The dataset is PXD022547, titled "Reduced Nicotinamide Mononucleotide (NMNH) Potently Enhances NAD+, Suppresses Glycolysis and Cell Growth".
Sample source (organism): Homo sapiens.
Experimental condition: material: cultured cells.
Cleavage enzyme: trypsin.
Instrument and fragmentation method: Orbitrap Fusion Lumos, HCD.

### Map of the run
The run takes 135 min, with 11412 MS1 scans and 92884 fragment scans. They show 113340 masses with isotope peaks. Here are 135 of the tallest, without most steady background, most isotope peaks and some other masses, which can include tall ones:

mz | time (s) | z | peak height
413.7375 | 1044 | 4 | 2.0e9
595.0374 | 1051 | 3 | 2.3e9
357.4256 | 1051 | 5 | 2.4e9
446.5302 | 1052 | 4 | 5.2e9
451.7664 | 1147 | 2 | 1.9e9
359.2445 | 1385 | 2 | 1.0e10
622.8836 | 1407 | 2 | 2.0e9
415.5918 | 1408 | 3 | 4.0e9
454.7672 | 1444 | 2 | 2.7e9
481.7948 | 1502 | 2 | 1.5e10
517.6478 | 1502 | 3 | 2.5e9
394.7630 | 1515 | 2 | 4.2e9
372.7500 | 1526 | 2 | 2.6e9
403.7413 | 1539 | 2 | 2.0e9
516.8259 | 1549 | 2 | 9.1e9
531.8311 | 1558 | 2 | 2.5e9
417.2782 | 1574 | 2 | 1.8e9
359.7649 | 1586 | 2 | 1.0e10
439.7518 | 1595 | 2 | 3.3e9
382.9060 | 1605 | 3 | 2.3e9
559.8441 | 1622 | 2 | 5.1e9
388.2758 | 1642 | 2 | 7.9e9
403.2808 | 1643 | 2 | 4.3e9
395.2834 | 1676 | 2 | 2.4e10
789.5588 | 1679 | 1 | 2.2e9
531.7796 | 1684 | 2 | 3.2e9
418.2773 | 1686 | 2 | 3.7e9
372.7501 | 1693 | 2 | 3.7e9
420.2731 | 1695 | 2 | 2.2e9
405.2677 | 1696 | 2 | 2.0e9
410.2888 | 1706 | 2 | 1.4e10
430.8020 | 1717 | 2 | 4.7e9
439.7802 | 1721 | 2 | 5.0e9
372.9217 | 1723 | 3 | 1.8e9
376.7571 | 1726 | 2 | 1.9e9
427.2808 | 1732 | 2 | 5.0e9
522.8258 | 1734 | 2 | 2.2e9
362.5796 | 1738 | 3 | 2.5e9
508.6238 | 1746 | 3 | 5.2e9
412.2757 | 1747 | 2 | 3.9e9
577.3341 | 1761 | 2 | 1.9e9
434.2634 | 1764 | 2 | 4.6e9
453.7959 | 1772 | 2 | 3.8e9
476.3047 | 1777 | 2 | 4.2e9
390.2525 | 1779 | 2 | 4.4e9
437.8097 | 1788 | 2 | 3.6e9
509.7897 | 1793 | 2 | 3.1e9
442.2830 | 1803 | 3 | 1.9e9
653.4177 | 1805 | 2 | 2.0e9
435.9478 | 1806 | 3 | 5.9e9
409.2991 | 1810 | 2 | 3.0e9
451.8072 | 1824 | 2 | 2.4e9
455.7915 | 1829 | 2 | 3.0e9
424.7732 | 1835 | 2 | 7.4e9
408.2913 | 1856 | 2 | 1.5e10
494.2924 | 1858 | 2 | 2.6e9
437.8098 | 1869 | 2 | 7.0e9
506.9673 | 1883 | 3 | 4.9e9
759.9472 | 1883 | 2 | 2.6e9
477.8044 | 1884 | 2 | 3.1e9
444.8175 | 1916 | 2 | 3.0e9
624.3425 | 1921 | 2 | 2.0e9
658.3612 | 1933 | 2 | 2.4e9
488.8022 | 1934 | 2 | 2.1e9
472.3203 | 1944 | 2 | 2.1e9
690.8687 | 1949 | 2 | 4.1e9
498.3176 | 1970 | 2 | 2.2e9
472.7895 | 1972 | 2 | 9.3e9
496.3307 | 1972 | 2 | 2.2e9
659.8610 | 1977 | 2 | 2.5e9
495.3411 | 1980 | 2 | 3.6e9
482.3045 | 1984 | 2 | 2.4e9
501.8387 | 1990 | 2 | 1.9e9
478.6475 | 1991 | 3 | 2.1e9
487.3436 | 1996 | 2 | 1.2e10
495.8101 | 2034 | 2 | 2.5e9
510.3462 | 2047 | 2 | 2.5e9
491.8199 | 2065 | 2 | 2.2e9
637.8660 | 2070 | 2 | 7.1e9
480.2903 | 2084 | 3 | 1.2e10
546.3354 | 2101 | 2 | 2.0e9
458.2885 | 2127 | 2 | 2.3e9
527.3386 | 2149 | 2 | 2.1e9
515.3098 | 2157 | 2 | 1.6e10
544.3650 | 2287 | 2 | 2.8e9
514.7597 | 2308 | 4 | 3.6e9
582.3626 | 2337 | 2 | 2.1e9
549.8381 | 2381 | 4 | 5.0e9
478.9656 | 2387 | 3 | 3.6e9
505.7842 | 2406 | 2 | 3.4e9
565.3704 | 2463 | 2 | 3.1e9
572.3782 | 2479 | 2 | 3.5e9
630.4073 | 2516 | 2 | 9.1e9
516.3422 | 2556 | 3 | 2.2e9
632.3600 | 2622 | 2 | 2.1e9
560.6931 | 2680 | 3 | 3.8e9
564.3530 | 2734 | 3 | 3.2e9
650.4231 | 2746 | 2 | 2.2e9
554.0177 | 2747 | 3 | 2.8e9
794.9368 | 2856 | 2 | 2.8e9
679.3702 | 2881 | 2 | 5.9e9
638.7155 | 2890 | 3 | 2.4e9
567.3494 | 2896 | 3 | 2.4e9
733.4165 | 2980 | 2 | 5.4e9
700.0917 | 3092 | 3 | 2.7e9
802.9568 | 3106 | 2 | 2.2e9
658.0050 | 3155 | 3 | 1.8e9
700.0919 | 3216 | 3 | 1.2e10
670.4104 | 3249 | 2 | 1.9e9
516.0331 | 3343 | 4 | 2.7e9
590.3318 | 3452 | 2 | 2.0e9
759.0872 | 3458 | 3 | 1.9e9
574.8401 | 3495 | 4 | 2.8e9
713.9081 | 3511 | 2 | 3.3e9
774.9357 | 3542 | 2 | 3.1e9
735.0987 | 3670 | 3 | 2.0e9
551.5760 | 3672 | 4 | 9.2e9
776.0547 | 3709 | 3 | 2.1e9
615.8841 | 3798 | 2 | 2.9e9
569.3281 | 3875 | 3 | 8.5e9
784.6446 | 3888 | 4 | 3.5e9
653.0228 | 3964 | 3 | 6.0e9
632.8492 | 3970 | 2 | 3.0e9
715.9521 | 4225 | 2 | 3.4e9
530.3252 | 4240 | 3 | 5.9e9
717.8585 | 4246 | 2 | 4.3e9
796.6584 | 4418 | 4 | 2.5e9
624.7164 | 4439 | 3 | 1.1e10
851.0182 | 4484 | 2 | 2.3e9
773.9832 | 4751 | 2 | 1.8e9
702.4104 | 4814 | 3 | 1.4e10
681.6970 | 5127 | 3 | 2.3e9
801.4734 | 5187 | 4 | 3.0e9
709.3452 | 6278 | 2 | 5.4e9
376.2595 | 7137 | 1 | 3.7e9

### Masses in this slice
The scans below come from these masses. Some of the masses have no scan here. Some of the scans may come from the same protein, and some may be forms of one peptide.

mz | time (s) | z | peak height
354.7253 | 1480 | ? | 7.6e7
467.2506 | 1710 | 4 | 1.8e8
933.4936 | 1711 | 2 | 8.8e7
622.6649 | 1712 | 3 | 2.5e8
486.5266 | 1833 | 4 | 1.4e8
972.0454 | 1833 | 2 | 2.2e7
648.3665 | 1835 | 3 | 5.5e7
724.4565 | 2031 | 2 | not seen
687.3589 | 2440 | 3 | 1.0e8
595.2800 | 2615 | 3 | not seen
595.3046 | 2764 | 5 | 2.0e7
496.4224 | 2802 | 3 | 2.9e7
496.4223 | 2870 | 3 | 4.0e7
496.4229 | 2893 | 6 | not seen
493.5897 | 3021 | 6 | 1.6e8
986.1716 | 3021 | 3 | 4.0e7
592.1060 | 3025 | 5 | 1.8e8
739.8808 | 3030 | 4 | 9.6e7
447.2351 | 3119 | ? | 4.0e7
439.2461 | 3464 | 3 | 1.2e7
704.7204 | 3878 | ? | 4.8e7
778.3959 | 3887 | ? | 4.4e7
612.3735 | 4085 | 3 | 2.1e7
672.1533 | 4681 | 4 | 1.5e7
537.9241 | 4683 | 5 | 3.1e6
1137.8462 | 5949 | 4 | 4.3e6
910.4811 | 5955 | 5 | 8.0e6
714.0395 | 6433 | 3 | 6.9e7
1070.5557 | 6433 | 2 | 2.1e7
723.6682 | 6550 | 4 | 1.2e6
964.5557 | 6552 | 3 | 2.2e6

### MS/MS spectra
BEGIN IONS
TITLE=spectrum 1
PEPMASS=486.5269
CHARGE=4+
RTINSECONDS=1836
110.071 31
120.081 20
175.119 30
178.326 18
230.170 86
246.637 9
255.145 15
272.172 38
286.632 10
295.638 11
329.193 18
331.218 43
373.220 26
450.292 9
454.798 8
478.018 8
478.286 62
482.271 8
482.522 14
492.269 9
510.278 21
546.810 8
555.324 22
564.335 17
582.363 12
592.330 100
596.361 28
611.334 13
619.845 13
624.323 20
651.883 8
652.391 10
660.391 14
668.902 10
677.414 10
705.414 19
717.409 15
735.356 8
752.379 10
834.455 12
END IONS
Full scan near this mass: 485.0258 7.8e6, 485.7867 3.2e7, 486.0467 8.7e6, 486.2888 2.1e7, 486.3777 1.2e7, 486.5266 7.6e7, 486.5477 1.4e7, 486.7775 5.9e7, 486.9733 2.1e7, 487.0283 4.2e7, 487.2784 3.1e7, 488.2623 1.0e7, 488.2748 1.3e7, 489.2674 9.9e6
Candidate peptides: {"[+229.1629]-TFNLEK[+229.1629]QNHTPR": "99%"}
Protein: Non-POU domain-containing octamer-binding protein (NONO, Q15233)
Marked peaks: b3 at 592.330, tag ion at 230.170, b2 at 478.286, b1 at 331.218, y2 at 272.172, immonium H at 110.071, y1 at 175.119, b6^2 at 596.361, y3 at 373.220, y7^2 at 555.324, y4 at 510.278, y5 at 624.323, immonium F at 120.081, b4 at 705.414, a3 at 564.335, y2-NH3 at 255.145, b8^2 at 717.409, p-NH3^4 iso1 at 482.522, b7^2 at 660.391, y8-NH3^2 at 611.334, y8^2 at 619.845, b5 at 834.455, a4 at 677.414, y6 at 752.379, y4-H2O^2 at 246.637, y4-H2O at 492.269, a2 at 450.292, y6-NH3 at 735.356, y7-NH3^2 at 546.810, b7-NH3^2 at 651.883, p-NH3^4 at 482.271

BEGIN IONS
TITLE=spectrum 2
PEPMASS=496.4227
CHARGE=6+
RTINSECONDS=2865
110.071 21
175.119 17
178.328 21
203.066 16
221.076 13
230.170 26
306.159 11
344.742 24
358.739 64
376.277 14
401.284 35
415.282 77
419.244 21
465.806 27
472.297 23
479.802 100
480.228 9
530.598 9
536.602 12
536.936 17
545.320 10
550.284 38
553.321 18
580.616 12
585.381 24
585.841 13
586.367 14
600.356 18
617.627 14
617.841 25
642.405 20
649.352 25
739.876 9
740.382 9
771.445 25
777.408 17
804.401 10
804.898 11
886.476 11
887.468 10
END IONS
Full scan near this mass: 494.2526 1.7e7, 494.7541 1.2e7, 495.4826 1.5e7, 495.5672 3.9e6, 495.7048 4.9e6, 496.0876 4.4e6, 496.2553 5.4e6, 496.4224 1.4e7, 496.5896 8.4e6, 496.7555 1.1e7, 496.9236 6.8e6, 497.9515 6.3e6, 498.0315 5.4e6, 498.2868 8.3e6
Candidate peptides: {"[+229.1629]-EK[+229.1629]LEM[+15.9949]EMEAARHEHQVMLMR isolated at M+1": "75%", "[+229.1629]-EK[+229.1629]LEMEM[+15.9949]EAARHEHQVMLMR isolated at M+1": "20%"}
Protein: Non-POU domain-containing octamer-binding protein (NONO, Q15233)
Marked peaks under the best match: b4^2 at 479.802, b3^2 at 415.282, b2^2 at 358.739, y4 at 550.284, tag ion at 230.170, y5 at 649.352, b6^2 at 617.841, immonium H at 110.071, y3 at 419.244, b5^2 at 553.321, y13^3 iso1 at 536.936, y1 at 175.119, y6 at 777.408, y13^3 at 536.602, y13^2 iso1 at 804.898, y2 at 306.159, y13^2 at 804.401, y12^2 iso1 at 740.382, y12^2 at 739.876

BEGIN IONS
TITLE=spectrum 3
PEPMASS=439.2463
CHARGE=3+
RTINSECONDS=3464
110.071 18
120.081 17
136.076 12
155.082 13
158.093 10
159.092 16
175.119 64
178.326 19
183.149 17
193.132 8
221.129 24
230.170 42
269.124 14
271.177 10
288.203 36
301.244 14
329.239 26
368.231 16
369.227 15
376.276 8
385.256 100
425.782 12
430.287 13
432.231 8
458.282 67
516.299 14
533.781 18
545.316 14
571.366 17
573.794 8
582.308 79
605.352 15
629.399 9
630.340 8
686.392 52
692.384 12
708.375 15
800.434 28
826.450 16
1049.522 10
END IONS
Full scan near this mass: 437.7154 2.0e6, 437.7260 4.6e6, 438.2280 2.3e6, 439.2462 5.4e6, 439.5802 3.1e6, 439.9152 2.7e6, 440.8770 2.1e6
Candidate peptides: {"[+229.1629]-VELDNMPLR": "99%"}
Protein: Non-POU domain-containing octamer-binding protein (NONO, Q15233)
Marked peaks: y3 at 385.256, b2 at 458.282, y1 at 175.119, b4 at 686.392, tag ion at 230.170, y2 at 288.203, b5 at 800.434, b1 at 329.239, b3 at 571.366, y3-NH3 at 368.231, y4 at 516.299, a1 at 301.244, a2 at 430.287, y2-NH3 at 271.177, y1-NH3 at 158.093, y3^2 at 193.132, y5 at 630.340

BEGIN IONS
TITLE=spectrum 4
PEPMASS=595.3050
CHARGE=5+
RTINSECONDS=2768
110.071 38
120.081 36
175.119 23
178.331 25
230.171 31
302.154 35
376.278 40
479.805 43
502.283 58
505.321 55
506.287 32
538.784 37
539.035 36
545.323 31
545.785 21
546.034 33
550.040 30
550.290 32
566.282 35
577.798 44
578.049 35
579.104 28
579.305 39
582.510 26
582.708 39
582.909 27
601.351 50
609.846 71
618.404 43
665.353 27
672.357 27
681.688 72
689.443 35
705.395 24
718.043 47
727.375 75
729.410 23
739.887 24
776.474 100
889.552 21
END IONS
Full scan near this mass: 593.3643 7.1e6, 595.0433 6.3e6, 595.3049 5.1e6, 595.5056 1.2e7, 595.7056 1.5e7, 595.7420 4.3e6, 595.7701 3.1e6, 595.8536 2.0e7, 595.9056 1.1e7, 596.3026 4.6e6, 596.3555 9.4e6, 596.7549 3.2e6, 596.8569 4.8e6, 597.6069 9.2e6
Candidate peptides: {"[+229.1629]-EK[+229.1629]LEMEMEAARHEHQVMLM[+15.9949]R": "55%", "[+229.1629]-EK[+229.1629]LEMEMEAARHEHQVM[+15.9949]LMR": "30%"}
Protein: Non-POU domain-containing octamer-binding protein (NONO, Q15233)
Marked peaks under the best match: b14^3 at 727.375, b13^3 at 681.688, b6^2 at 609.846, y4-CH4SO at 502.283, y5-CH4SO at 601.351, b4^2 at 479.805, p-CH4SO^5 iso1 at 582.708, immonium H at 110.071, y4 at 566.282, tag ion at 230.171, b5^2 at 545.323, y5 at 665.353, p-CH4SO^5 iso2 at 582.909, p-CH4SO^5 at 582.510, b8^2 at 739.887, y1 at 175.119, y6-CH4SO at 729.410

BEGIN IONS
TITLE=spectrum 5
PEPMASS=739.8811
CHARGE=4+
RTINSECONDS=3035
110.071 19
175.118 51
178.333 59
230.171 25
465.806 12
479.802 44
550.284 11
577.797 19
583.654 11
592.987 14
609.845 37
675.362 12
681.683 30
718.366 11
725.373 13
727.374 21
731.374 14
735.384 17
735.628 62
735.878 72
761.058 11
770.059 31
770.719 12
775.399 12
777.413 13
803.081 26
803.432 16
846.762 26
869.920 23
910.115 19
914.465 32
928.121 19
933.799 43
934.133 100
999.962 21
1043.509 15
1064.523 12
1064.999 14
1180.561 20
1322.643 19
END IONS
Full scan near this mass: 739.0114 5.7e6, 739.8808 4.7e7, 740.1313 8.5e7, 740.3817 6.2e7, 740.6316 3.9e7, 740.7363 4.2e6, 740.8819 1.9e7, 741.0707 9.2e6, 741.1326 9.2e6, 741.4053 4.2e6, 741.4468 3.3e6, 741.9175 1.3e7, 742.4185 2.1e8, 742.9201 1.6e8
Candidate peptides: {"[+229.1629]-EK[+229.1629]LEMEMEAARHEHQVMLMR": "99%"}
Protein: Non-POU domain-containing octamer-binding protein (NONO, Q15233)
Marked peaks: p-NH3^4 iso1 at 735.878, p-NH3^4 at 735.628, y1 at 175.118, b4^2 at 479.802, b6^2 at 609.845, y7 at 914.465, b15^3 at 770.059, b13^3 at 681.683, b17^3 at 846.762, b16^3 at 803.081, tag ion at 230.171, y14^2 at 869.920, b14^3 at 727.374, y16^2 at 999.962, y9 at 1180.561, immonium H at 110.071, b19^3 at 928.121, p-H2O^4 at 735.384, y8 at 1043.509, b8-NH3^2 at 731.374, b11^3 at 592.987, y6 at 777.413, b9^2 at 775.399, b7^2 at 675.362, y4 at 550.284

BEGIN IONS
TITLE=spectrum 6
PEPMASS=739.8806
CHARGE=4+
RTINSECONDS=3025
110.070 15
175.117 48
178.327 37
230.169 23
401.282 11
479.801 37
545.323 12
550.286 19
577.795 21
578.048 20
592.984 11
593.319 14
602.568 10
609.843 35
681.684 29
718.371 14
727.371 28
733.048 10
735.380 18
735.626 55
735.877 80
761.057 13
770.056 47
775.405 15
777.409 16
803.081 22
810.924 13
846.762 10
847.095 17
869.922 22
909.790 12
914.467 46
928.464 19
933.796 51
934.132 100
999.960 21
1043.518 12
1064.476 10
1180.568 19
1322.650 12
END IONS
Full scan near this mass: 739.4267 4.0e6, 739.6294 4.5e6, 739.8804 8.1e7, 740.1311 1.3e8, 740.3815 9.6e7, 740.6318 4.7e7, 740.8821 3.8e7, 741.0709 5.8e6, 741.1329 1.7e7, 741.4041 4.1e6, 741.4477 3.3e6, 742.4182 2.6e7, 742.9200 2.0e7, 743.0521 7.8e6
The same precursor as scan 5 and at about the same time. The peaks in common include that scan's y1, y4, y6, y7, y8, y9, y14^2 and y16^2.
Candidate peptides: {"[+229.1629]-EK[+229.1629]LEMEMEAARHEHQVMLMR": "99%"}
Protein: Non-POU domain-containing octamer-binding protein (NONO, Q15233)
Marked peaks: p-NH3^4 iso1 at 735.877, p-NH3^4 at 735.626, y1 at 175.117, b15^3 at 770.056, y7 at 914.467, b4^2 at 479.801, b6^2 at 609.843, b13^3 at 681.684, b14^3 at 727.371, tag ion at 230.169, y14^2 at 869.922, b16^3 at 803.081, y16^2 at 999.960, y4 at 550.286, y9 at 1180.568, p-H2O^4 at 735.380, b17^3 iso1 at 847.095, y6 at 777.409, b9^2 at 775.405, immonium H at 110.070, b11^3 iso1 at 593.319, b10^2 at 810.924, b5^2 at 545.323, y8 at 1043.518, b11^3 at 592.984, b17^3 at 846.762, y17^2 at 1064.476

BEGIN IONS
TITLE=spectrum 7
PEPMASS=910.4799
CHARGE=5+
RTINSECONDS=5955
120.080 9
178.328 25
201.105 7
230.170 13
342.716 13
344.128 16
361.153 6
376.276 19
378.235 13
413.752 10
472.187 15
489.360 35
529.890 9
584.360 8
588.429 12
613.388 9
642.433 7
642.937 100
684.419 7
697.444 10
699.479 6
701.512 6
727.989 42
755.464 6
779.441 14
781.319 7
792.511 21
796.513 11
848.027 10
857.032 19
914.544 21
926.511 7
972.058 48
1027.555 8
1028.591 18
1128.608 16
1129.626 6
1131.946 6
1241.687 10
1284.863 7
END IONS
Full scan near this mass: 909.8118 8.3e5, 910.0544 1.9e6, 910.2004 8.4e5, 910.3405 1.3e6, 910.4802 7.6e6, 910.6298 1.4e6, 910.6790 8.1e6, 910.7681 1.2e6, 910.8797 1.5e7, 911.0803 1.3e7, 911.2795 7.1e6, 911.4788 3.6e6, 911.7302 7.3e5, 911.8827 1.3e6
Candidate peptides: {"C[+57.0215]SEGSFLLTTFPRPVTVEPMDQLDDEEGLPEK[+229.1629]LVIK[+229.1629]": "90%"}
Protein: Non-POU domain-containing octamer-binding protein (NONO, Q15233)
Marked peaks: y7^2 at 642.937, y13^2 at 972.058, y9^2 at 727.989, y2 at 489.360, y12^2 at 914.544, y10^2 at 792.511, y1 at 376.276, y11^2 at 857.032, y14^2 at 1028.591, PMD internal at 344.128, PMDQ internal at 472.187, tag ion at 230.170, y3 at 588.429, PEK[+229.1629]LV internal at 796.513, y11-H2O^2 at 848.027, LPEK[+229.1629] internal at 697.444, y5^2 at 529.890, immonium F at 120.080, PEK[+229.1629] internal at 584.360, b7 at 781.319, y7 at 1284.863, y8^2 at 699.479, y4 at 701.512

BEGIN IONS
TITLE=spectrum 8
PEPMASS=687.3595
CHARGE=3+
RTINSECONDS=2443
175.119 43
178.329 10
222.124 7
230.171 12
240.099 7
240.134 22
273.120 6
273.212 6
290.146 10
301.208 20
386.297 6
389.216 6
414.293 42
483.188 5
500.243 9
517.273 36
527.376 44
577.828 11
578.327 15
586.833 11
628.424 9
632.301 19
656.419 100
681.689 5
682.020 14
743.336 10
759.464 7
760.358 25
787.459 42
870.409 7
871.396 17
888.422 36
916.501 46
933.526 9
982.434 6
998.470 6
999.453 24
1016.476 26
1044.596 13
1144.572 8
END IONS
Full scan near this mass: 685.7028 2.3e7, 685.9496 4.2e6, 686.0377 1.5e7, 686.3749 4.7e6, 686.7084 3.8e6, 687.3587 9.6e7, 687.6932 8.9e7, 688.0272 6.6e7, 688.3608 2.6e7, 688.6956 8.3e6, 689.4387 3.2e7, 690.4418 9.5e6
Candidate peptides: {"ALIEMEK[+229.1629]QQQDQVDR": "99%"}
Protein: Non-POU domain-containing octamer-binding protein (NONO, Q15233)
Marked peaks: y1 at 175.119, y4 at 517.273, y7 at 888.422, y8 at 1016.476, y6 at 760.358, y8-NH3 at 999.453, y5 at 632.301, y7-NH3 at 871.396, b8-H2O^2 iso1 at 578.327, b7 at 1044.596, tag ion at 230.171, b8^2 at 586.833, b8-H2O^2 at 577.828, y2 at 290.146, y6-NH3 at 743.336, y4-NH3 at 500.243, y7-H2O at 870.409, y8-H2O at 998.470, y3 at 389.216, y2-NH3 at 273.120, p-NH3^3 at 681.689

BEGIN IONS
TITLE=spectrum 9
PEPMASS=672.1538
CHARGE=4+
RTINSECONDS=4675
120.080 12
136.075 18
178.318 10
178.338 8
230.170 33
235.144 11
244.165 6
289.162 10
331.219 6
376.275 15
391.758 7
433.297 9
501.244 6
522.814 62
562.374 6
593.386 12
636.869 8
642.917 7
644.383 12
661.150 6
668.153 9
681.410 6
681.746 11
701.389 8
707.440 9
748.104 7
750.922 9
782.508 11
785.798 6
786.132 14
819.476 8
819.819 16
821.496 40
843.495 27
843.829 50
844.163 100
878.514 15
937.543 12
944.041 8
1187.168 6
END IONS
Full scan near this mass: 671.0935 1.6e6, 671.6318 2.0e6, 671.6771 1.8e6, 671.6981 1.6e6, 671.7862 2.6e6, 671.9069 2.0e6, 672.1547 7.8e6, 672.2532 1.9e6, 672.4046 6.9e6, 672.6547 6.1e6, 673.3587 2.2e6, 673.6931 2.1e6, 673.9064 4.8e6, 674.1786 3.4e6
Candidate peptides: {"[+229.1629]-TLAEIAK[+229.1629]VELDNMPLRGK[+229.1629]": "99%"}
Protein: Non-POU domain-containing octamer-binding protein (NONO, Q15233)
Marked peaks: y7^2 at 522.814, b11^2 at 821.496, tag ion at 230.170, y1 at 376.275, b12^2 at 878.514, y17^3 iso1 at 786.132, b4 at 644.383, b7^2 at 593.386, y5-NH3 at 782.508, y14^3 iso1 at 681.746, y2 at 433.297, b9^2 at 707.440, y11^2 at 750.922, y9^2 at 636.869, y10^2 at 701.389, b13^2 at 944.041, b8^2 at 642.917, y5-NH3^2 at 391.758, y16^3 at 748.104, y14^3 at 681.410, b1 at 331.219, y17^3 at 785.798

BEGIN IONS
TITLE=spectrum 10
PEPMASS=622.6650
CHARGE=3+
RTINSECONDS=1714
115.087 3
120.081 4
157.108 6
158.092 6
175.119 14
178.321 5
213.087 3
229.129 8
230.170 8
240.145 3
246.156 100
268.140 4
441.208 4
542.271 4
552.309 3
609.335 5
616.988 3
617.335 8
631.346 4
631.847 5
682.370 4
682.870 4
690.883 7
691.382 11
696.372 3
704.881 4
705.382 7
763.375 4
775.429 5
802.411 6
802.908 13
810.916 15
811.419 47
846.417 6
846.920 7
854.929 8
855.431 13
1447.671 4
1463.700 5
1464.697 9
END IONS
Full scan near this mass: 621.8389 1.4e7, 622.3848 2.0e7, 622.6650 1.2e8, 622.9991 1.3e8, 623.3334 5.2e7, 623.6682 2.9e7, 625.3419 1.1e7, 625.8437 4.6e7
Candidate peptides: {"RQQEGFK[+229.1629]GTFPDAR": "99%"}
Protein: Non-POU domain-containing octamer-binding protein (NONO, Q15233)
Marked peaks: y2 at 246.156, b12^2 at 810.916, y1 at 175.119, y13^2 at 855.431, tag ion at 230.170, y2-NH3 at 229.129, y13-NH3^2 at 846.920, y1-H2O at 157.108, b12-NH3^2 at 802.411, y1-NH3 at 158.092, b9^2 iso1 at 631.847, y7 at 763.375, b9^2 at 631.346, immonium F at 120.081, b10^2 at 704.881, y4-NH3 at 441.208, b4 at 542.271, b2-NH3 at 268.140, b10-NH3^2 at 696.372, p-NH3^3 at 616.988, b7^2 at 552.309, PD internal at 213.087

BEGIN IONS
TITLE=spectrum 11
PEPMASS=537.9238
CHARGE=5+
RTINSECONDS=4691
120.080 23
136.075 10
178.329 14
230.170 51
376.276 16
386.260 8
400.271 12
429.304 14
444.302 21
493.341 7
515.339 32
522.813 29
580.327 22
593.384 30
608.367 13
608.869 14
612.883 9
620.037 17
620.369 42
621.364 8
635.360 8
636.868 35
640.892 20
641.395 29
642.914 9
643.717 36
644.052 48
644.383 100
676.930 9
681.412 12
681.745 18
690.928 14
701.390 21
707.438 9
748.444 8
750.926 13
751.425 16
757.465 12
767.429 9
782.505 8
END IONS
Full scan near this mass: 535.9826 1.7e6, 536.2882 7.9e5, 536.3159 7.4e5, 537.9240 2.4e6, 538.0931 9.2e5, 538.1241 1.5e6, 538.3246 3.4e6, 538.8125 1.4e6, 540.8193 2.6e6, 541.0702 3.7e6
Same neutral mass as scan 9, in a different charge state and at about the same time. The peaks in common include scan 9's b8^2, b9^2, y1, y7^2, y9^2, y10^2, y11^2 and y14^3.
Candidate peptides: {"[+229.1629]-TLAEIAK[+229.1629]VELDNMPLRGK[+229.1629]": "99%"}
Protein: Non-POU domain-containing octamer-binding protein (NONO, Q15233)
Marked peaks: b4 at 644.383, tag ion at 230.170, y13^3 iso1 at 644.052, y13^3 at 643.717, y9^2 at 636.868, b3 at 515.339, b7^2 at 593.384, y7^2 at 522.813, y8^2 at 580.327, y10^2 at 701.390, b2 at 444.302, y14^3 iso1 at 681.745, y12^3 at 620.037, y1 at 376.276, y11^2 iso1 at 751.425, AK[+229.1629] internal at 429.304, y11^2 at 750.926, y5^2 at 400.271, y14^3 at 681.412, b5 at 757.465, b9^2 at 707.438, b8^2 at 642.914, y5-NH3 at 782.505

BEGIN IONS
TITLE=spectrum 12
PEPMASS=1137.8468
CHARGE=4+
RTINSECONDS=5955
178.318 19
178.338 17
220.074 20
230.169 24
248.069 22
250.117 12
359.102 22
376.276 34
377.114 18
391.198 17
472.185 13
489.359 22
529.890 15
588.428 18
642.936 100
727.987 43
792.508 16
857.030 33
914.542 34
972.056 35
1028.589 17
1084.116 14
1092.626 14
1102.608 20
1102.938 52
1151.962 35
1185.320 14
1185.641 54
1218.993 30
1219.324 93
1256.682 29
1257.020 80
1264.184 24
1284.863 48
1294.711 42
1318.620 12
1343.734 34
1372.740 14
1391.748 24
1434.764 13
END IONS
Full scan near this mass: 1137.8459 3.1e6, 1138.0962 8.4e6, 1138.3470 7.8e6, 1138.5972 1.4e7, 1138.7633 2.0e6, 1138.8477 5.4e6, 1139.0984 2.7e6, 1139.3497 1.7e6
Same neutral mass as scan 7, at another charge and at about the same time. Shared peaks include that scan's y7, y7^2, y9^2, y10^2, y11^2, y12^2, y13^2 and y14^2.
Candidate peptides: {"C[+57.0215]SEGSFLLTTFPRPVTVEPMDQLDDEEGLPEK[+229.1629]LVIK[+229.1629]": "99%"}
Protein: Non-POU domain-containing octamer-binding protein (NONO, Q15233)
Marked peaks: y7^2 at 642.936, y28^3 iso1 at 1219.324, y29^3 iso1 at 1257.020, y25^3 iso1 at 1102.938, y7 at 1284.863, y9^2 at 727.987, y13^2 at 972.056, y12^2 at 914.542, y1 at 376.276, y11^2 at 857.030, y28^3 at 1218.993, y29^3 at 1256.682, y18^2 at 1264.184, tag ion at 230.169, y2 at 489.359, b3-H2O at 359.102, b2 at 248.069, a2 at 220.074, y25^3 at 1102.608, b3 at 377.114, y3 at 588.428, y14^2 at 1028.589, y10^2 at 792.508, y5^2 at 529.890, y15^2 at 1092.626, y27^3 at 1185.320, y15-NH3^2 at 1084.116, PMDQ internal at 472.185

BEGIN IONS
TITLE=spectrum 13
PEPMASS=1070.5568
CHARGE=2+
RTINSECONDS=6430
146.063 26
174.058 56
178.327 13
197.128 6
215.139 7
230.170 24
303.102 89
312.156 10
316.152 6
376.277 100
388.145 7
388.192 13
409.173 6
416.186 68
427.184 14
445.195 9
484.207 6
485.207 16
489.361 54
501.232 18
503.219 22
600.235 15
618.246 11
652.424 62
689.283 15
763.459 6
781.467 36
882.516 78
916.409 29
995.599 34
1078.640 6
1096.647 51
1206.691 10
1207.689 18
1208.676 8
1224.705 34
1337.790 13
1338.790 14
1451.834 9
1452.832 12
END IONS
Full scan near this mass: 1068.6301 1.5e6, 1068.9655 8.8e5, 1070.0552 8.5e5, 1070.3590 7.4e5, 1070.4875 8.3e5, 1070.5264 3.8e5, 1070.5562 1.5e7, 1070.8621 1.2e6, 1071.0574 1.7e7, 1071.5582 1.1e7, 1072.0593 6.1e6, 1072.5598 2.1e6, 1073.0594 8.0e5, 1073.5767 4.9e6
Candidate peptides: {"[+42.0106]-MELSDANLQTLTEYLK[+229.1629]": "99%"}
Protein: Exportin-2 (CSE1L, P55060)
Marked peaks: y1 at 376.277, b2 at 303.102, y5 at 882.516, b3 at 416.186, y3 at 652.424, b1 at 174.058, y2 at 489.361, y7 at 1096.647, y4 at 781.467, y8 at 1224.705, y6 at 995.599, b8 at 916.409, a1 at 146.063, tag ion at 230.170, b4 at 503.219, y8-NH3 at 1207.689, b4-H2O at 485.207, b5-H2O at 600.235, b6 at 689.283, y9 iso1 at 1338.790, a3 at 388.192, y9 at 1337.790, y10 iso1 at 1452.832, b5 at 618.246, y8-H2O at 1206.691, y10 at 1451.834, ELSD internal at 445.195, TL internal at 215.139, SDAN internal at 388.145, y7-H2O at 1078.640, LSD internal at 316.152, TL-H2O internal at 197.128, y4-H2O at 763.459

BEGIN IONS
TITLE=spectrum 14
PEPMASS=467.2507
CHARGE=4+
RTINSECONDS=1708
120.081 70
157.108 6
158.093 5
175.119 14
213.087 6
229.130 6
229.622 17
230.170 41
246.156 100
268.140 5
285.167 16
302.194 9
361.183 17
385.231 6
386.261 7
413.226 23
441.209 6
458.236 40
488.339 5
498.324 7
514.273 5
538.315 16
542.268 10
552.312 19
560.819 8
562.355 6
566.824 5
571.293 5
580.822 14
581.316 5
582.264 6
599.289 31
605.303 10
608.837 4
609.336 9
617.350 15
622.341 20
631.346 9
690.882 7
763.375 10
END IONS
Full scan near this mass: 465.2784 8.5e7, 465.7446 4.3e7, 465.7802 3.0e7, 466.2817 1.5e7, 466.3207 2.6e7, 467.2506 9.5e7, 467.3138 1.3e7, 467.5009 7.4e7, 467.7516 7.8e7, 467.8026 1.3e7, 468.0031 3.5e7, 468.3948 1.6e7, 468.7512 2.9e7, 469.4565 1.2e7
Same neutral mass as scan 10, in a different charge state and at about the same time. The peaks in common include that scan's b4, b7^2, b9^2, y1, y2 and y7.
Candidate peptides: {"RQQEGFK[+229.1629]GTFPDAR": "99%"}
Protein: Non-POU domain-containing octamer-binding protein (NONO, Q15233)
Marked peaks: y2 at 246.156, immonium F at 120.081, tag ion at 230.170, y4 at 458.236, b5 at 599.289, b3 at 413.226, b9-H2O^2 at 622.341, b7^2 at 552.312, y3 at 361.183, y4^2 at 229.622, b2 at 285.167, y1 at 175.119, b8^2 at 580.822, y5 at 605.303, b4 at 542.268, y7 at 763.375, b9^2 at 631.346, y8^2 at 560.819, b5-NH3 at 582.264, y4-NH3 at 441.209, GFK[+229.1629] internal at 562.355, y2-NH3 at 229.130, PD internal at 213.087, y1-H2O at 157.108, a3 at 385.231, b2-NH3 at 268.140, y1-NH3 at 158.093, a4 at 514.273, a5 at 571.293

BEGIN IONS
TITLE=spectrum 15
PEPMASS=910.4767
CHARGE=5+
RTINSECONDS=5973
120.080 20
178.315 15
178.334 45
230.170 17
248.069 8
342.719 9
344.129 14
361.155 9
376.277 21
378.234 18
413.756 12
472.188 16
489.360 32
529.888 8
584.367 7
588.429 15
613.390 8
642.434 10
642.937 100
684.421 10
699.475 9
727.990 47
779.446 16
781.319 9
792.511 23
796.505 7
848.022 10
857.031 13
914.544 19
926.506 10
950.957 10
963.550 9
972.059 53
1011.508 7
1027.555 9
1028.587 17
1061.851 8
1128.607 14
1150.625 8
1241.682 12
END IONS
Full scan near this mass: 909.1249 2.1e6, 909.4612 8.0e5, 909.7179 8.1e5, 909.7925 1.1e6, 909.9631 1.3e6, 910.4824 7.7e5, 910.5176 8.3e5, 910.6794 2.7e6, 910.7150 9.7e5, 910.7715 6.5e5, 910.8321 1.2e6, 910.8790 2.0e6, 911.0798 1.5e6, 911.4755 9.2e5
Same neutral mass as scan 12, in a different charge state and at about the same time. The peaks in common include that scan's y3, y5^2, y7^2, y9^2, y10^2, y11^2, y12^2 and y13^2.
Candidate peptides: {"C[+57.0215]SEGSFLLTTFPRPVTVEPMDQLDDEEGLPEK[+229.1629]LVIK[+229.1629]": "90%"}
Protein: Non-POU domain-containing octamer-binding protein (NONO, Q15233)
Marked peaks: y7^2 at 642.937, y13^2 at 972.059, y9^2 at 727.990, y2 at 489.360, y10^2 at 792.511, y1 at 376.277, immonium F at 120.080, y12^2 at 914.544, tag ion at 230.170, PMDQ internal at 472.188, y3 at 588.429, PMD internal at 344.129, y11^2 at 857.031, y11-H2O^2 at 848.022, y13-NH3^2 at 963.550, b7 at 781.319, y8^2 at 699.475, b2 at 248.069, y5^2 at 529.888, b18^2 at 1011.508

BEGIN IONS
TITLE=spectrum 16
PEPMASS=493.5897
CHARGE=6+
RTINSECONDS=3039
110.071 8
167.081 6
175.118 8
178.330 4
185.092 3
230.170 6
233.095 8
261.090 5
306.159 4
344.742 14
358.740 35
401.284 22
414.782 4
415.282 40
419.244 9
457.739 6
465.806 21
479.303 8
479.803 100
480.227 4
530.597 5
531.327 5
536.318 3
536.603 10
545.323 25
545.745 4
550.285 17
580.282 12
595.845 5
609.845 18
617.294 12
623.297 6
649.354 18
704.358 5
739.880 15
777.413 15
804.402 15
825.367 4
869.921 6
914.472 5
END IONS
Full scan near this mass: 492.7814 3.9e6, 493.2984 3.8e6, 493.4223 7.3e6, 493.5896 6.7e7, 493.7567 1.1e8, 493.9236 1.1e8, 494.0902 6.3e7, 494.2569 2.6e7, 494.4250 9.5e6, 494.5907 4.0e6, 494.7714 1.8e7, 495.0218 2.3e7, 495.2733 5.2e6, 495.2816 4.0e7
Same neutral mass as scan 5, at another charge and at about the same time. Recurring here: scan 5's b4^2, b6^2, y1, y4, y6, y7 and y14^2.
Candidate peptides: {"[+229.1629]-EK[+229.1629]LEMEMEAARHEHQVMLMR": "99%"}
Protein: Non-POU domain-containing octamer-binding protein (NONO, Q15233)
Marked peaks: b4^2 at 479.803, b3^2 at 415.282, b2^2 at 358.740, b5^2 at 545.323, y5 at 649.354, b6^2 at 609.845, y4 at 550.285, y6 at 777.413, y13^2 at 804.402, b8^2 at 739.880, y14^3 at 580.282, y13^3 at 536.603, y3 at 419.244, EM-CO internal at 233.095, immonium H at 110.071, y1 at 175.118, y15^3 at 623.297, tag ion at 230.170, y14^2 at 869.921, y7^2 at 457.739, y11^2 at 704.358, EM internal at 261.090, y7 at 914.472, y2 at 306.159, b5-H2O^2 at 536.318

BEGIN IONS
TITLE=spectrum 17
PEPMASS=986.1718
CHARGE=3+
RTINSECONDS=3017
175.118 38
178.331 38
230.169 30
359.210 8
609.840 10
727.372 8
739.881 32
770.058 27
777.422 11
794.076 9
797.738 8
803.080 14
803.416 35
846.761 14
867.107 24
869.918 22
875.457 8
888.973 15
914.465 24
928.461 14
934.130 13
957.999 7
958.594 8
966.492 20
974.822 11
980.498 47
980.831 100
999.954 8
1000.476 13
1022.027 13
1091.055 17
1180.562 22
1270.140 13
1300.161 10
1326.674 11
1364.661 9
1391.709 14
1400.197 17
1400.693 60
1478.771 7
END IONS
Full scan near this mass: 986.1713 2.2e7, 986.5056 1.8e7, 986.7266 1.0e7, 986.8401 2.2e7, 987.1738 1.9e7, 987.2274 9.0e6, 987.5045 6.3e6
Same neutral mass as scan 6, at another charge and at about the same time. The peaks in common include scan 6's b6^2, y1, y6, y7, y9, y14^2 and y16^2.
Candidate peptides: {"[+229.1629]-EK[+229.1629]LEMEMEAARHEHQVMLMR": "90%"}
Protein: Non-POU domain-containing octamer-binding protein (NONO, Q15233)
Marked peaks: p-NH3^3 iso1 at 980.831, p-NH3^3 at 980.498, y1 at 175.118, b8^2 at 739.881, tag ion at 230.169, y7 at 914.465, y14^2 at 869.918, y9 at 1180.562, b11^2 at 888.973, b19^2 at 1391.709, b13^2 at 1022.027, y6 at 777.422, b6^2 at 609.840, y16^2 at 999.954, b1 at 359.210, b4 at 958.594, b8 at 1478.771

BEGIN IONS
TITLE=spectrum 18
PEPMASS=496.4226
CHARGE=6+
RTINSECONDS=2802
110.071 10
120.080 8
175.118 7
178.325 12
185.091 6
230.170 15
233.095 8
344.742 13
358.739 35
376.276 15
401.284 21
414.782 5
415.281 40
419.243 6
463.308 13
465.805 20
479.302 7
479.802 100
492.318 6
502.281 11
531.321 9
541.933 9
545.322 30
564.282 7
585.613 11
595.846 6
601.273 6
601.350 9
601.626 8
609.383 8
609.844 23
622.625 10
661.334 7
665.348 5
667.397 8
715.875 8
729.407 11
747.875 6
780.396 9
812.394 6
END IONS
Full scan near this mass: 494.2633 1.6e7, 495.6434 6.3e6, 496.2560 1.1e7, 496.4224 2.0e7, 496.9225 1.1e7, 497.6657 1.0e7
Candidate peptides: {"[+229.1629]-EK[+229.1629]LEMEMEAARHEHQVM[+15.9949]LMR isolated at M+1": "90%", "[+229.1629]-EK[+229.1629]LEMEMEAARHEHQVMLM[+15.9949]R isolated at M+1": "10%"}
Protein: Non-POU domain-containing octamer-binding protein (NONO, Q15233)
Marked peaks under the best match: b4^2 at 479.802, b3^2 at 415.281, b2^2 at 358.739, b5^2 at 545.322, b6^2 at 609.844, tag ion at 230.170, y14^3 at 585.613, y4-CH4SO at 502.281, y6-CH4SO at 729.407, immonium H at 110.071, y13-CH4SO^2 at 780.396, y13^3 at 541.933, y5-CH4SO at 601.350, y12-CH4SO^2 at 715.875, y1 at 175.118, y12^2 at 747.875, y13^2 at 812.394, y3 at 419.243, y5 at 665.348

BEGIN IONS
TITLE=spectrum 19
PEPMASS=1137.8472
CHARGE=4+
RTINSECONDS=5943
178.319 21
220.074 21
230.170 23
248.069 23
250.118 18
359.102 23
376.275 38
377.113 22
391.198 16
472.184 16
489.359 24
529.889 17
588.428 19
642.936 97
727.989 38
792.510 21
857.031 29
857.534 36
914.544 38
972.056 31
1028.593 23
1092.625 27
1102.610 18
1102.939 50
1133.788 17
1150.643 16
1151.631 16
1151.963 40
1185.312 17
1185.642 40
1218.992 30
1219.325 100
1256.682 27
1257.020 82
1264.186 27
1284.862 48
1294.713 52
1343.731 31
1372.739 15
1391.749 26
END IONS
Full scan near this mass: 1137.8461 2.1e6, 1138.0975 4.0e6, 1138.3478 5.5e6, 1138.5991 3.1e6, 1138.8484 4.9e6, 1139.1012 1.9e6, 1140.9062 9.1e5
Same precursor as scan 12 and at about the same time. The peaks in common include that scan's y13^2, y14^2, y15^2, y18^2, y25^3, y27^3, y28^3 and y29^3.
Candidate peptides: {"C[+57.0215]SEGSFLLTTFPRPVTVEPMDQLDDEEGLPEK[+229.1629]LVIK[+229.1629]": "99%"}
Protein: Non-POU domain-containing octamer-binding protein (NONO, Q15233)
Marked peaks: y28^3 iso1 at 1219.325, y7^2 at 642.936, y29^3 iso1 at 1257.020, y25^3 iso1 at 1102.939, y7 at 1284.862, y26^3 iso1 at 1151.963, y27^3 iso1 at 1185.642, y9^2 at 727.989, y1 at 376.275, y12^2 at 914.544, y11^2 iso1 at 857.534, y13^2 at 972.056, y28^3 at 1218.992, y11^2 at 857.031, y29^3 at 1256.682, y18^2 at 1264.186, y15^2 at 1092.625, y2 at 489.359, b3-H2O at 359.102, y14^2 at 1028.593, tag ion at 230.170, b2 at 248.069, b3 at 377.113, y10^2 at 792.510, a2 at 220.074, y3 at 588.428, y25^3 at 1102.610, y5^2 at 529.889, y27^3 at 1185.312, y26^3 at 1151.631, PMDQ internal at 472.184

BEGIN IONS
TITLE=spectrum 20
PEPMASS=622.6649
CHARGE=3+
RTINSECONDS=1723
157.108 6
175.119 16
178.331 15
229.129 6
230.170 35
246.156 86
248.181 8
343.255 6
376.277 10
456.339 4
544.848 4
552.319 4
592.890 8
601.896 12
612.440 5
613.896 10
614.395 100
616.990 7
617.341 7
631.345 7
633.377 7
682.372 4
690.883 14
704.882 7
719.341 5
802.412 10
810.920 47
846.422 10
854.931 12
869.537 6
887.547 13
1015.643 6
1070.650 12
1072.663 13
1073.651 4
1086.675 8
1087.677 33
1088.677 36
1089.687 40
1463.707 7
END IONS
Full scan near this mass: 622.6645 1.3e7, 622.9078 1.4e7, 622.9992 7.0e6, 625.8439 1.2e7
The same precursor as scan 10 and at about the same time. Shared peaks include scan 10's b9^2, b10^2, b12^2, y1 and y2.
Candidate peptides: {"RQQEGFK[+229.1629]GTFPDAR": "90%"}
Protein: Non-POU domain-containing octamer-binding protein (NONO, Q15233)
Marked peaks: y2 at 246.156, b12^2 at 810.920, tag ion at 230.170, y1 at 175.119, b12-NH3^2 at 802.412, b9^2 at 631.345, p-NH3^3 at 616.990, b10^2 at 704.882, y2-NH3 at 229.129, y1-H2O at 157.108

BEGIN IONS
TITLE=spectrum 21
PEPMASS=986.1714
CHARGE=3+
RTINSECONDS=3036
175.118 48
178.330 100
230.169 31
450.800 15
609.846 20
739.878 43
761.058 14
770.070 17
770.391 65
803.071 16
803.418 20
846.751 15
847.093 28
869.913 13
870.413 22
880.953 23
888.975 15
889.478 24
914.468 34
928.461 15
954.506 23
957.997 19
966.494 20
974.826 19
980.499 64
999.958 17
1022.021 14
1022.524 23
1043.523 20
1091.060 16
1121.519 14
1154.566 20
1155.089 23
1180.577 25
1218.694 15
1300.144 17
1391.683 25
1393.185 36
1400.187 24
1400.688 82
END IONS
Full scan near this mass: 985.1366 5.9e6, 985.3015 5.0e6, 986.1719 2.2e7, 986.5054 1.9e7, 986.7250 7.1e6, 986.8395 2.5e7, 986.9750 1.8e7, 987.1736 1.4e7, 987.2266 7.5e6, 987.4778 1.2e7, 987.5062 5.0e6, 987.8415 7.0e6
The same neutral mass as scan 6, in a different charge state and at about the same time. Recurring here: scan 6's b6^2, y1, y7, y8, y9, y14^2 and y16^2.
Candidate peptides: {"[+229.1629]-EK[+229.1629]LEMEMEAARHEHQVMLMR": "90%"}
Protein: Non-POU domain-containing octamer-binding protein (NONO, Q15233)
Marked peaks: p-NH3^3 at 980.499, y1 at 175.118, b8^2 at 739.878, y7 at 914.468, tag ion at 230.169, b19^2 at 1391.683, y9 at 1180.577, b11^2 iso1 at 889.478, b13^2 iso1 at 1022.524, y14^2 iso1 at 870.413, b15^2 at 1154.566, b6^2 at 609.846, y8 at 1043.523, y16^2 at 999.958, b11^2 at 888.975, b6 at 1218.694, b13^2 at 1022.021, y14^2 at 869.913

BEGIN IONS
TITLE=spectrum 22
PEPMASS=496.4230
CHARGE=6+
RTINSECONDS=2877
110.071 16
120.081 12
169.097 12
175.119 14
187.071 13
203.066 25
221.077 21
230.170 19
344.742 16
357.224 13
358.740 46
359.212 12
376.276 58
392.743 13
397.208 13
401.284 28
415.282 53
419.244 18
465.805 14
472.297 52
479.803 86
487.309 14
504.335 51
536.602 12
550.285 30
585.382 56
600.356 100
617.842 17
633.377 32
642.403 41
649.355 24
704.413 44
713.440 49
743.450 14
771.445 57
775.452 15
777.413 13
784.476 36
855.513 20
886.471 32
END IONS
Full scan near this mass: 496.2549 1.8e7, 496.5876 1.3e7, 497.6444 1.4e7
Candidate peptides: {"[+229.1629]-EK[+229.1629]LEM[+15.9949]EMEAARHEHQVMLMR isolated at M+1": "80%", "[+229.1629]-EK[+229.1629]LEMEM[+15.9949]EAARHEHQVMLMR isolated at M+1": "20%"}
Protein: Non-POU domain-containing octamer-binding protein (NONO, Q15233)
Marked peaks under the best match: b4^2 at 479.803, b3^2 at 415.282, b2^2 at 358.740, y4 at 550.285, y5 at 649.355, tag ion at 230.170, y3 at 419.244, b6^2 at 617.842, immonium H at 110.071, y1 at 175.119, y6 at 777.413, y13^3 at 536.602, b1 at 359.212

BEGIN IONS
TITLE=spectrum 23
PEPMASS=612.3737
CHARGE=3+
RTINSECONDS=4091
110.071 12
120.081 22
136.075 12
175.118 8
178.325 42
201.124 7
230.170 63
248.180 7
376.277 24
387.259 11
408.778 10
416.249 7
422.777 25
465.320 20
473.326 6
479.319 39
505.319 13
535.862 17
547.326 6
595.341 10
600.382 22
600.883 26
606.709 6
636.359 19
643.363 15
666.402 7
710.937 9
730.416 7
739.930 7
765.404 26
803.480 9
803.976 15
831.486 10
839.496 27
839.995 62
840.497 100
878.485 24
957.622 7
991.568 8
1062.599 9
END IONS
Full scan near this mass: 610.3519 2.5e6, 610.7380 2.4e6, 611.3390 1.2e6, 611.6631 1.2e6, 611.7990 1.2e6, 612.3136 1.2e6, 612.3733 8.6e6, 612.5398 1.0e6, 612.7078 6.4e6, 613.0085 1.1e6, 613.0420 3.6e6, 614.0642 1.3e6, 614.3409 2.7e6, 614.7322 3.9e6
Candidate peptides: {"[+229.1629]-WK[+229.1629]ALIEMEK[+229.1629]": "99%"}
Protein: Non-POU domain-containing octamer-binding protein (NONO, Q15233)
Marked peaks: tag ion at 230.170, b4^2 at 479.319, y4 at 765.404, b6^2 iso1 at 600.883, b3^2 at 422.777, y5 at 878.485, y1 at 376.277, b6^2 at 600.382, y3 at 636.359, b5^2 at 535.862, y2 at 505.319, b2^2 at 387.259, y7 at 1062.599, y6 at 991.568, b1 at 416.249, b8^2 at 730.416, b4 at 957.622

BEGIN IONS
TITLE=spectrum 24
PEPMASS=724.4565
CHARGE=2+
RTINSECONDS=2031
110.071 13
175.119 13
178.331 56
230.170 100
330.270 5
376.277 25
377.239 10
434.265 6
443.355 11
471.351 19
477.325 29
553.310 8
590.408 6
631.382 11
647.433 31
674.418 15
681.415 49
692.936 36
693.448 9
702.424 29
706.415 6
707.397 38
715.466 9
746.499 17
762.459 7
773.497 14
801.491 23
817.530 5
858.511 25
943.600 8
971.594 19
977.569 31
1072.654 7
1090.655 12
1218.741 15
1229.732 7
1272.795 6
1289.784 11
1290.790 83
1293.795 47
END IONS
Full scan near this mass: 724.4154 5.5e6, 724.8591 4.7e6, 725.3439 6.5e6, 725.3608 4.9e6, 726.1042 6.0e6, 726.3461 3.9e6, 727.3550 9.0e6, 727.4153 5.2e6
Candidate peptides: {"K[+229.1629]IC[+57.0215]AVGITK[+229.1629]": "75%", "[+229.1629]-KIC[+57.0215]AVGITK[+229.1629]": "20%"}
Protein: Exportin-2 (CSE1L, P55060)
Marked peaks under the best match: tag ion at 230.170, y7 at 977.569, y4 at 647.433, y2 at 477.325, b4 at 702.424, y1 at 376.277, b6 at 858.511, b5 at 801.491, b2 at 471.351, b7 at 971.594, y5 at 746.499, a5 at 773.497, y8 at 1090.655, a2 at 443.355, b3 at 631.382, a7 at 943.600, y3 at 590.408, a1 at 330.270, y6 at 817.530

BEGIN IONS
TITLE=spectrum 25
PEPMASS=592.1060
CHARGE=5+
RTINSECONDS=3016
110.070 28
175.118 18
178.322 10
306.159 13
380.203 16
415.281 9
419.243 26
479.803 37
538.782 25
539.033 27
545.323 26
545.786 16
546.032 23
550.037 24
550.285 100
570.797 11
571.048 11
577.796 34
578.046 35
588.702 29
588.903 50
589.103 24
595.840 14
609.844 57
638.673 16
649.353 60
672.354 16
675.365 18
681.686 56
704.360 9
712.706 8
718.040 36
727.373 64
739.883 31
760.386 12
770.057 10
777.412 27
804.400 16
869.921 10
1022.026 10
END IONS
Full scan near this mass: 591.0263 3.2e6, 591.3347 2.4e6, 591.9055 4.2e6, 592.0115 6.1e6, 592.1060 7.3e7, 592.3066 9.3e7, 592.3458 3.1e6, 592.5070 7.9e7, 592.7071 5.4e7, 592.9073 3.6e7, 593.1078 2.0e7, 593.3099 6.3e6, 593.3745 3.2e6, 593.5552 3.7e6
Same neutral mass as scan 17, at another charge and at about the same time. Recurring here: scan 17's b6^2, b8^2, b13^2, y1, y6 and y14^2.
Candidate peptides: {"[+229.1629]-EK[+229.1629]LEMEMEAARHEHQVMLMR": "99%"}
Protein: Non-POU domain-containing octamer-binding protein (NONO, Q15233)
Marked peaks: y4 at 550.285, b14^3 at 727.373, y5 at 649.353, b6^2 at 609.844, b13^3 at 681.686, p-NH3^5 iso1 at 588.903, b4^2 at 479.803, b8^2 at 739.883, p-NH3^5 at 588.702, immonium H at 110.070, y6 at 777.412, b5^2 at 545.323, y3 at 419.243, p-NH3^5 iso2 at 589.103, y1 at 175.118, b7^2 at 675.365, b12^3 at 638.673, y13^2 at 804.400, y2 at 306.159, y6-NH3 at 760.386, b13^2 at 1022.026, y14^2 at 869.921, b15^3 at 770.057, b3^2 at 415.281, y11^2 at 704.360

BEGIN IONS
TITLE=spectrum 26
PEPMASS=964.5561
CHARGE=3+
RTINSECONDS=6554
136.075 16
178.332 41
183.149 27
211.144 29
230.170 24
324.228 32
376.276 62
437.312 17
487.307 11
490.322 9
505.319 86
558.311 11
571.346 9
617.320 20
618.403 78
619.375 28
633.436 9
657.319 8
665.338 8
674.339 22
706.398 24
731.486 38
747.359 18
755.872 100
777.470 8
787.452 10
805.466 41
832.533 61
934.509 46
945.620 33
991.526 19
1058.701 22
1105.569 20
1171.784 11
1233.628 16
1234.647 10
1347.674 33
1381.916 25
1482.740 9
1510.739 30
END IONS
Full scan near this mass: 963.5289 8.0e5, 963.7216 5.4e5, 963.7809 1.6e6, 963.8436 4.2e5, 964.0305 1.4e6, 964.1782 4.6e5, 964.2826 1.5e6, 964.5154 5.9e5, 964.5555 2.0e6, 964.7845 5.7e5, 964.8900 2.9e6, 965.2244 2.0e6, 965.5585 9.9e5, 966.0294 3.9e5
Candidate peptides: {"[+229.1629]-FLESVEGNQNYPLLLLTLLEK[+229.1629]": "99%"}
Protein: Exportin-2 (CSE1L, P55060)
Marked peaks: y2 at 505.319, y3 at 618.403, y1 at 376.276, y5 at 832.533, b6 at 934.509, b5 at 805.466, y4 at 731.486, y6 at 945.620, b10 at 1347.674, PLL internal at 324.228, b11 at 1510.739, PL internal at 211.144, PL-CO internal at 183.149, y10 at 1381.916, tag ion at 230.170, b4 at 706.398, y7 at 1058.701, b8 at 1105.569, b7 at 991.526, PLLL internal at 437.312, immonium Y at 136.075, b9 at 1233.628, y8 at 1171.784, y2-H2O at 487.307, b5-H2O at 787.452, b2 at 490.322, a11 at 1482.740, a5 at 777.470

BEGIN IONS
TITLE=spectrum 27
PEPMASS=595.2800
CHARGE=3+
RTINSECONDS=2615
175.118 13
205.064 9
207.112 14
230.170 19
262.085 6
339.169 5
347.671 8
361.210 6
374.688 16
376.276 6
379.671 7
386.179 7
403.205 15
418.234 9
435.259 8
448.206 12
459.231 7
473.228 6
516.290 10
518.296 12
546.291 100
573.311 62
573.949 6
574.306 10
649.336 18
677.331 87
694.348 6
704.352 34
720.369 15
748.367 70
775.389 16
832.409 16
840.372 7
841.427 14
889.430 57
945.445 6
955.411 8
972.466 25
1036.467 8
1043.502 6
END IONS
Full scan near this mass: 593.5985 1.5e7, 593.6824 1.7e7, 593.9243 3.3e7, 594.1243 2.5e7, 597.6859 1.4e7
Candidate peptides: {"[+229.1629]-MGQMAM[+15.9949]GGAMGINNR": "99%"}
Protein: Non-POU domain-containing octamer-binding protein (NONO, Q15233)
Marked peaks: b3 at 546.291, b4 at 677.331, b5 at 748.367, y5 at 573.311, y9 at 889.430, y6 at 704.352, y10-CH4SO at 972.466, tag ion at 230.170, a4 at 649.336, y7 at 775.389, y8 at 832.409, a5 at 720.369, y3 at 403.205, y1 at 175.118, a3 at 518.296, y4 at 516.290, b2 at 418.234, M[+15.9949]G internal at 205.064, y10 at 1036.467, y3-NH3 at 386.179, b8-CH4SO at 945.445, p-CH4SO^3 at 573.949, y11-CH4SO at 1043.502, M[+15.9949]GG internal at 262.085, b1 at 361.210

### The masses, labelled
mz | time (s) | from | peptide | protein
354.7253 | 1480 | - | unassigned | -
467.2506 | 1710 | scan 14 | RQQEGFK[+229.1629]GTFPDAR | NONO
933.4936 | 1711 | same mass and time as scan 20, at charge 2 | RQQEGFK[+229.1629]GTFPDAR | NONO
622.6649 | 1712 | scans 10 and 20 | RQQEGFK[+229.1629]GTFPDAR | NONO
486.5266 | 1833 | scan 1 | [+229.1629]-TFNLEK[+229.1629]QNHTPR | NONO
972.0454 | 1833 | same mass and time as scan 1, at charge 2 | [+229.1629]-TFNLEK[+229.1629]QNHTPR | NONO
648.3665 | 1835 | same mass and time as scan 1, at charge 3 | [+229.1629]-TFNLEK[+229.1629]QNHTPR | NONO
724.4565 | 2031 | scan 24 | K[+229.1629]IC[+57.0215]AVGITK[+229.1629] (site uncertain) | CSE1L
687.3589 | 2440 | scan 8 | ALIEMEK[+229.1629]QQQDQVDR | NONO
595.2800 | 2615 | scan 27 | [+229.1629]-MGQMAM[+15.9949]GGAMGINNR | NONO
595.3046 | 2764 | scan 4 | [+229.1629]-EK[+229.1629]LEMEMEAARHEHQVMLM[+15.9949]R (site uncertain) | NONO
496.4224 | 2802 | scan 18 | [+229.1629]-EK[+229.1629]LEMEMEAARHEHQVM[+15.9949]LMR isolated at M+1 (site uncertain) | NONO
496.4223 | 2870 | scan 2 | [+229.1629]-EK[+229.1629]LEM[+15.9949]EMEAARHEHQVMLMR isolated at M+1 (site uncertain) | NONO
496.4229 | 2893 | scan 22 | [+229.1629]-EK[+229.1629]LEM[+15.9949]EMEAARHEHQVMLMR isolated at M+1 (site uncertain) | NONO
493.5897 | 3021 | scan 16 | [+229.1629]-EK[+229.1629]LEMEMEAARHEHQVMLMR | NONO
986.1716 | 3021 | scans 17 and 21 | [+229.1629]-EK[+229.1629]LEMEMEAARHEHQVMLMR | NONO
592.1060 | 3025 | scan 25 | [+229.1629]-EK[+229.1629]LEMEMEAARHEHQVMLMR | NONO
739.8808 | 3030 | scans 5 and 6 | [+229.1629]-EK[+229.1629]LEMEMEAARHEHQVMLMR | NONO
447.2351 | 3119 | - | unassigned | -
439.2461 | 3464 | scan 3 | [+229.1629]-VELDNMPLR | NONO
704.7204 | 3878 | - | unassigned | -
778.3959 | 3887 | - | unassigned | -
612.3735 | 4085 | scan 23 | [+229.1629]-WK[+229.1629]ALIEMEK[+229.1629] | NONO
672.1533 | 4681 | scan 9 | [+229.1629]-TLAEIAK[+229.1629]VELDNMPLRGK[+229.1629] | NONO
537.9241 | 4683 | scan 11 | [+229.1629]-TLAEIAK[+229.1629]VELDNMPLRGK[+229.1629] | NONO
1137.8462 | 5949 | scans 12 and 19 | C[+57.0215]SEGSFLLTTFPRPVTVEPMDQLDDEEGLPEK[+229.1629]LVIK[+229.1629] | NONO
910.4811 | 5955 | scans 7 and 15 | C[+57.0215]SEGSFLLTTFPRPVTVEPMDQLDDEEGLPEK[+229.1629]LVIK[+229.1629] | NONO
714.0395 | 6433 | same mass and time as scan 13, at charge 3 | [+42.0106]-MELSDANLQTLTEYLK[+229.1629] | CSE1L
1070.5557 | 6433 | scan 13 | [+42.0106]-MELSDANLQTLTEYLK[+229.1629] | CSE1L
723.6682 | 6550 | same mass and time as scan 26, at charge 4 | [+229.1629]-FLESVEGNQNYPLLLLTLLEK[+229.1629] | CSE1L
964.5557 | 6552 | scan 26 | [+229.1629]-FLESVEGNQNYPLLLLTLLEK[+229.1629] | CSE1L

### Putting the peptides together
- Scans 1, 2, 3, 4, 5, 6, 7, 8, 9, 10, 11, 12, 14, 15, 16, 17, 18, 19, 20, 21, 22, 23, 25 and 27: 9 peptides of Non-POU domain-containing octamer-binding protein (NONO, Q15233). These scans cover residues 6-17, 120-137, 208-243, 271-287, 294-313, 365-378 and 384-398 of its 471 residues.
- Scans 13, 24 and 26: 3 peptides of Exportin-2 (CSE1L, P55060). These scans cover residues 1-16, 32-52 and 840-848 of its 971 residues.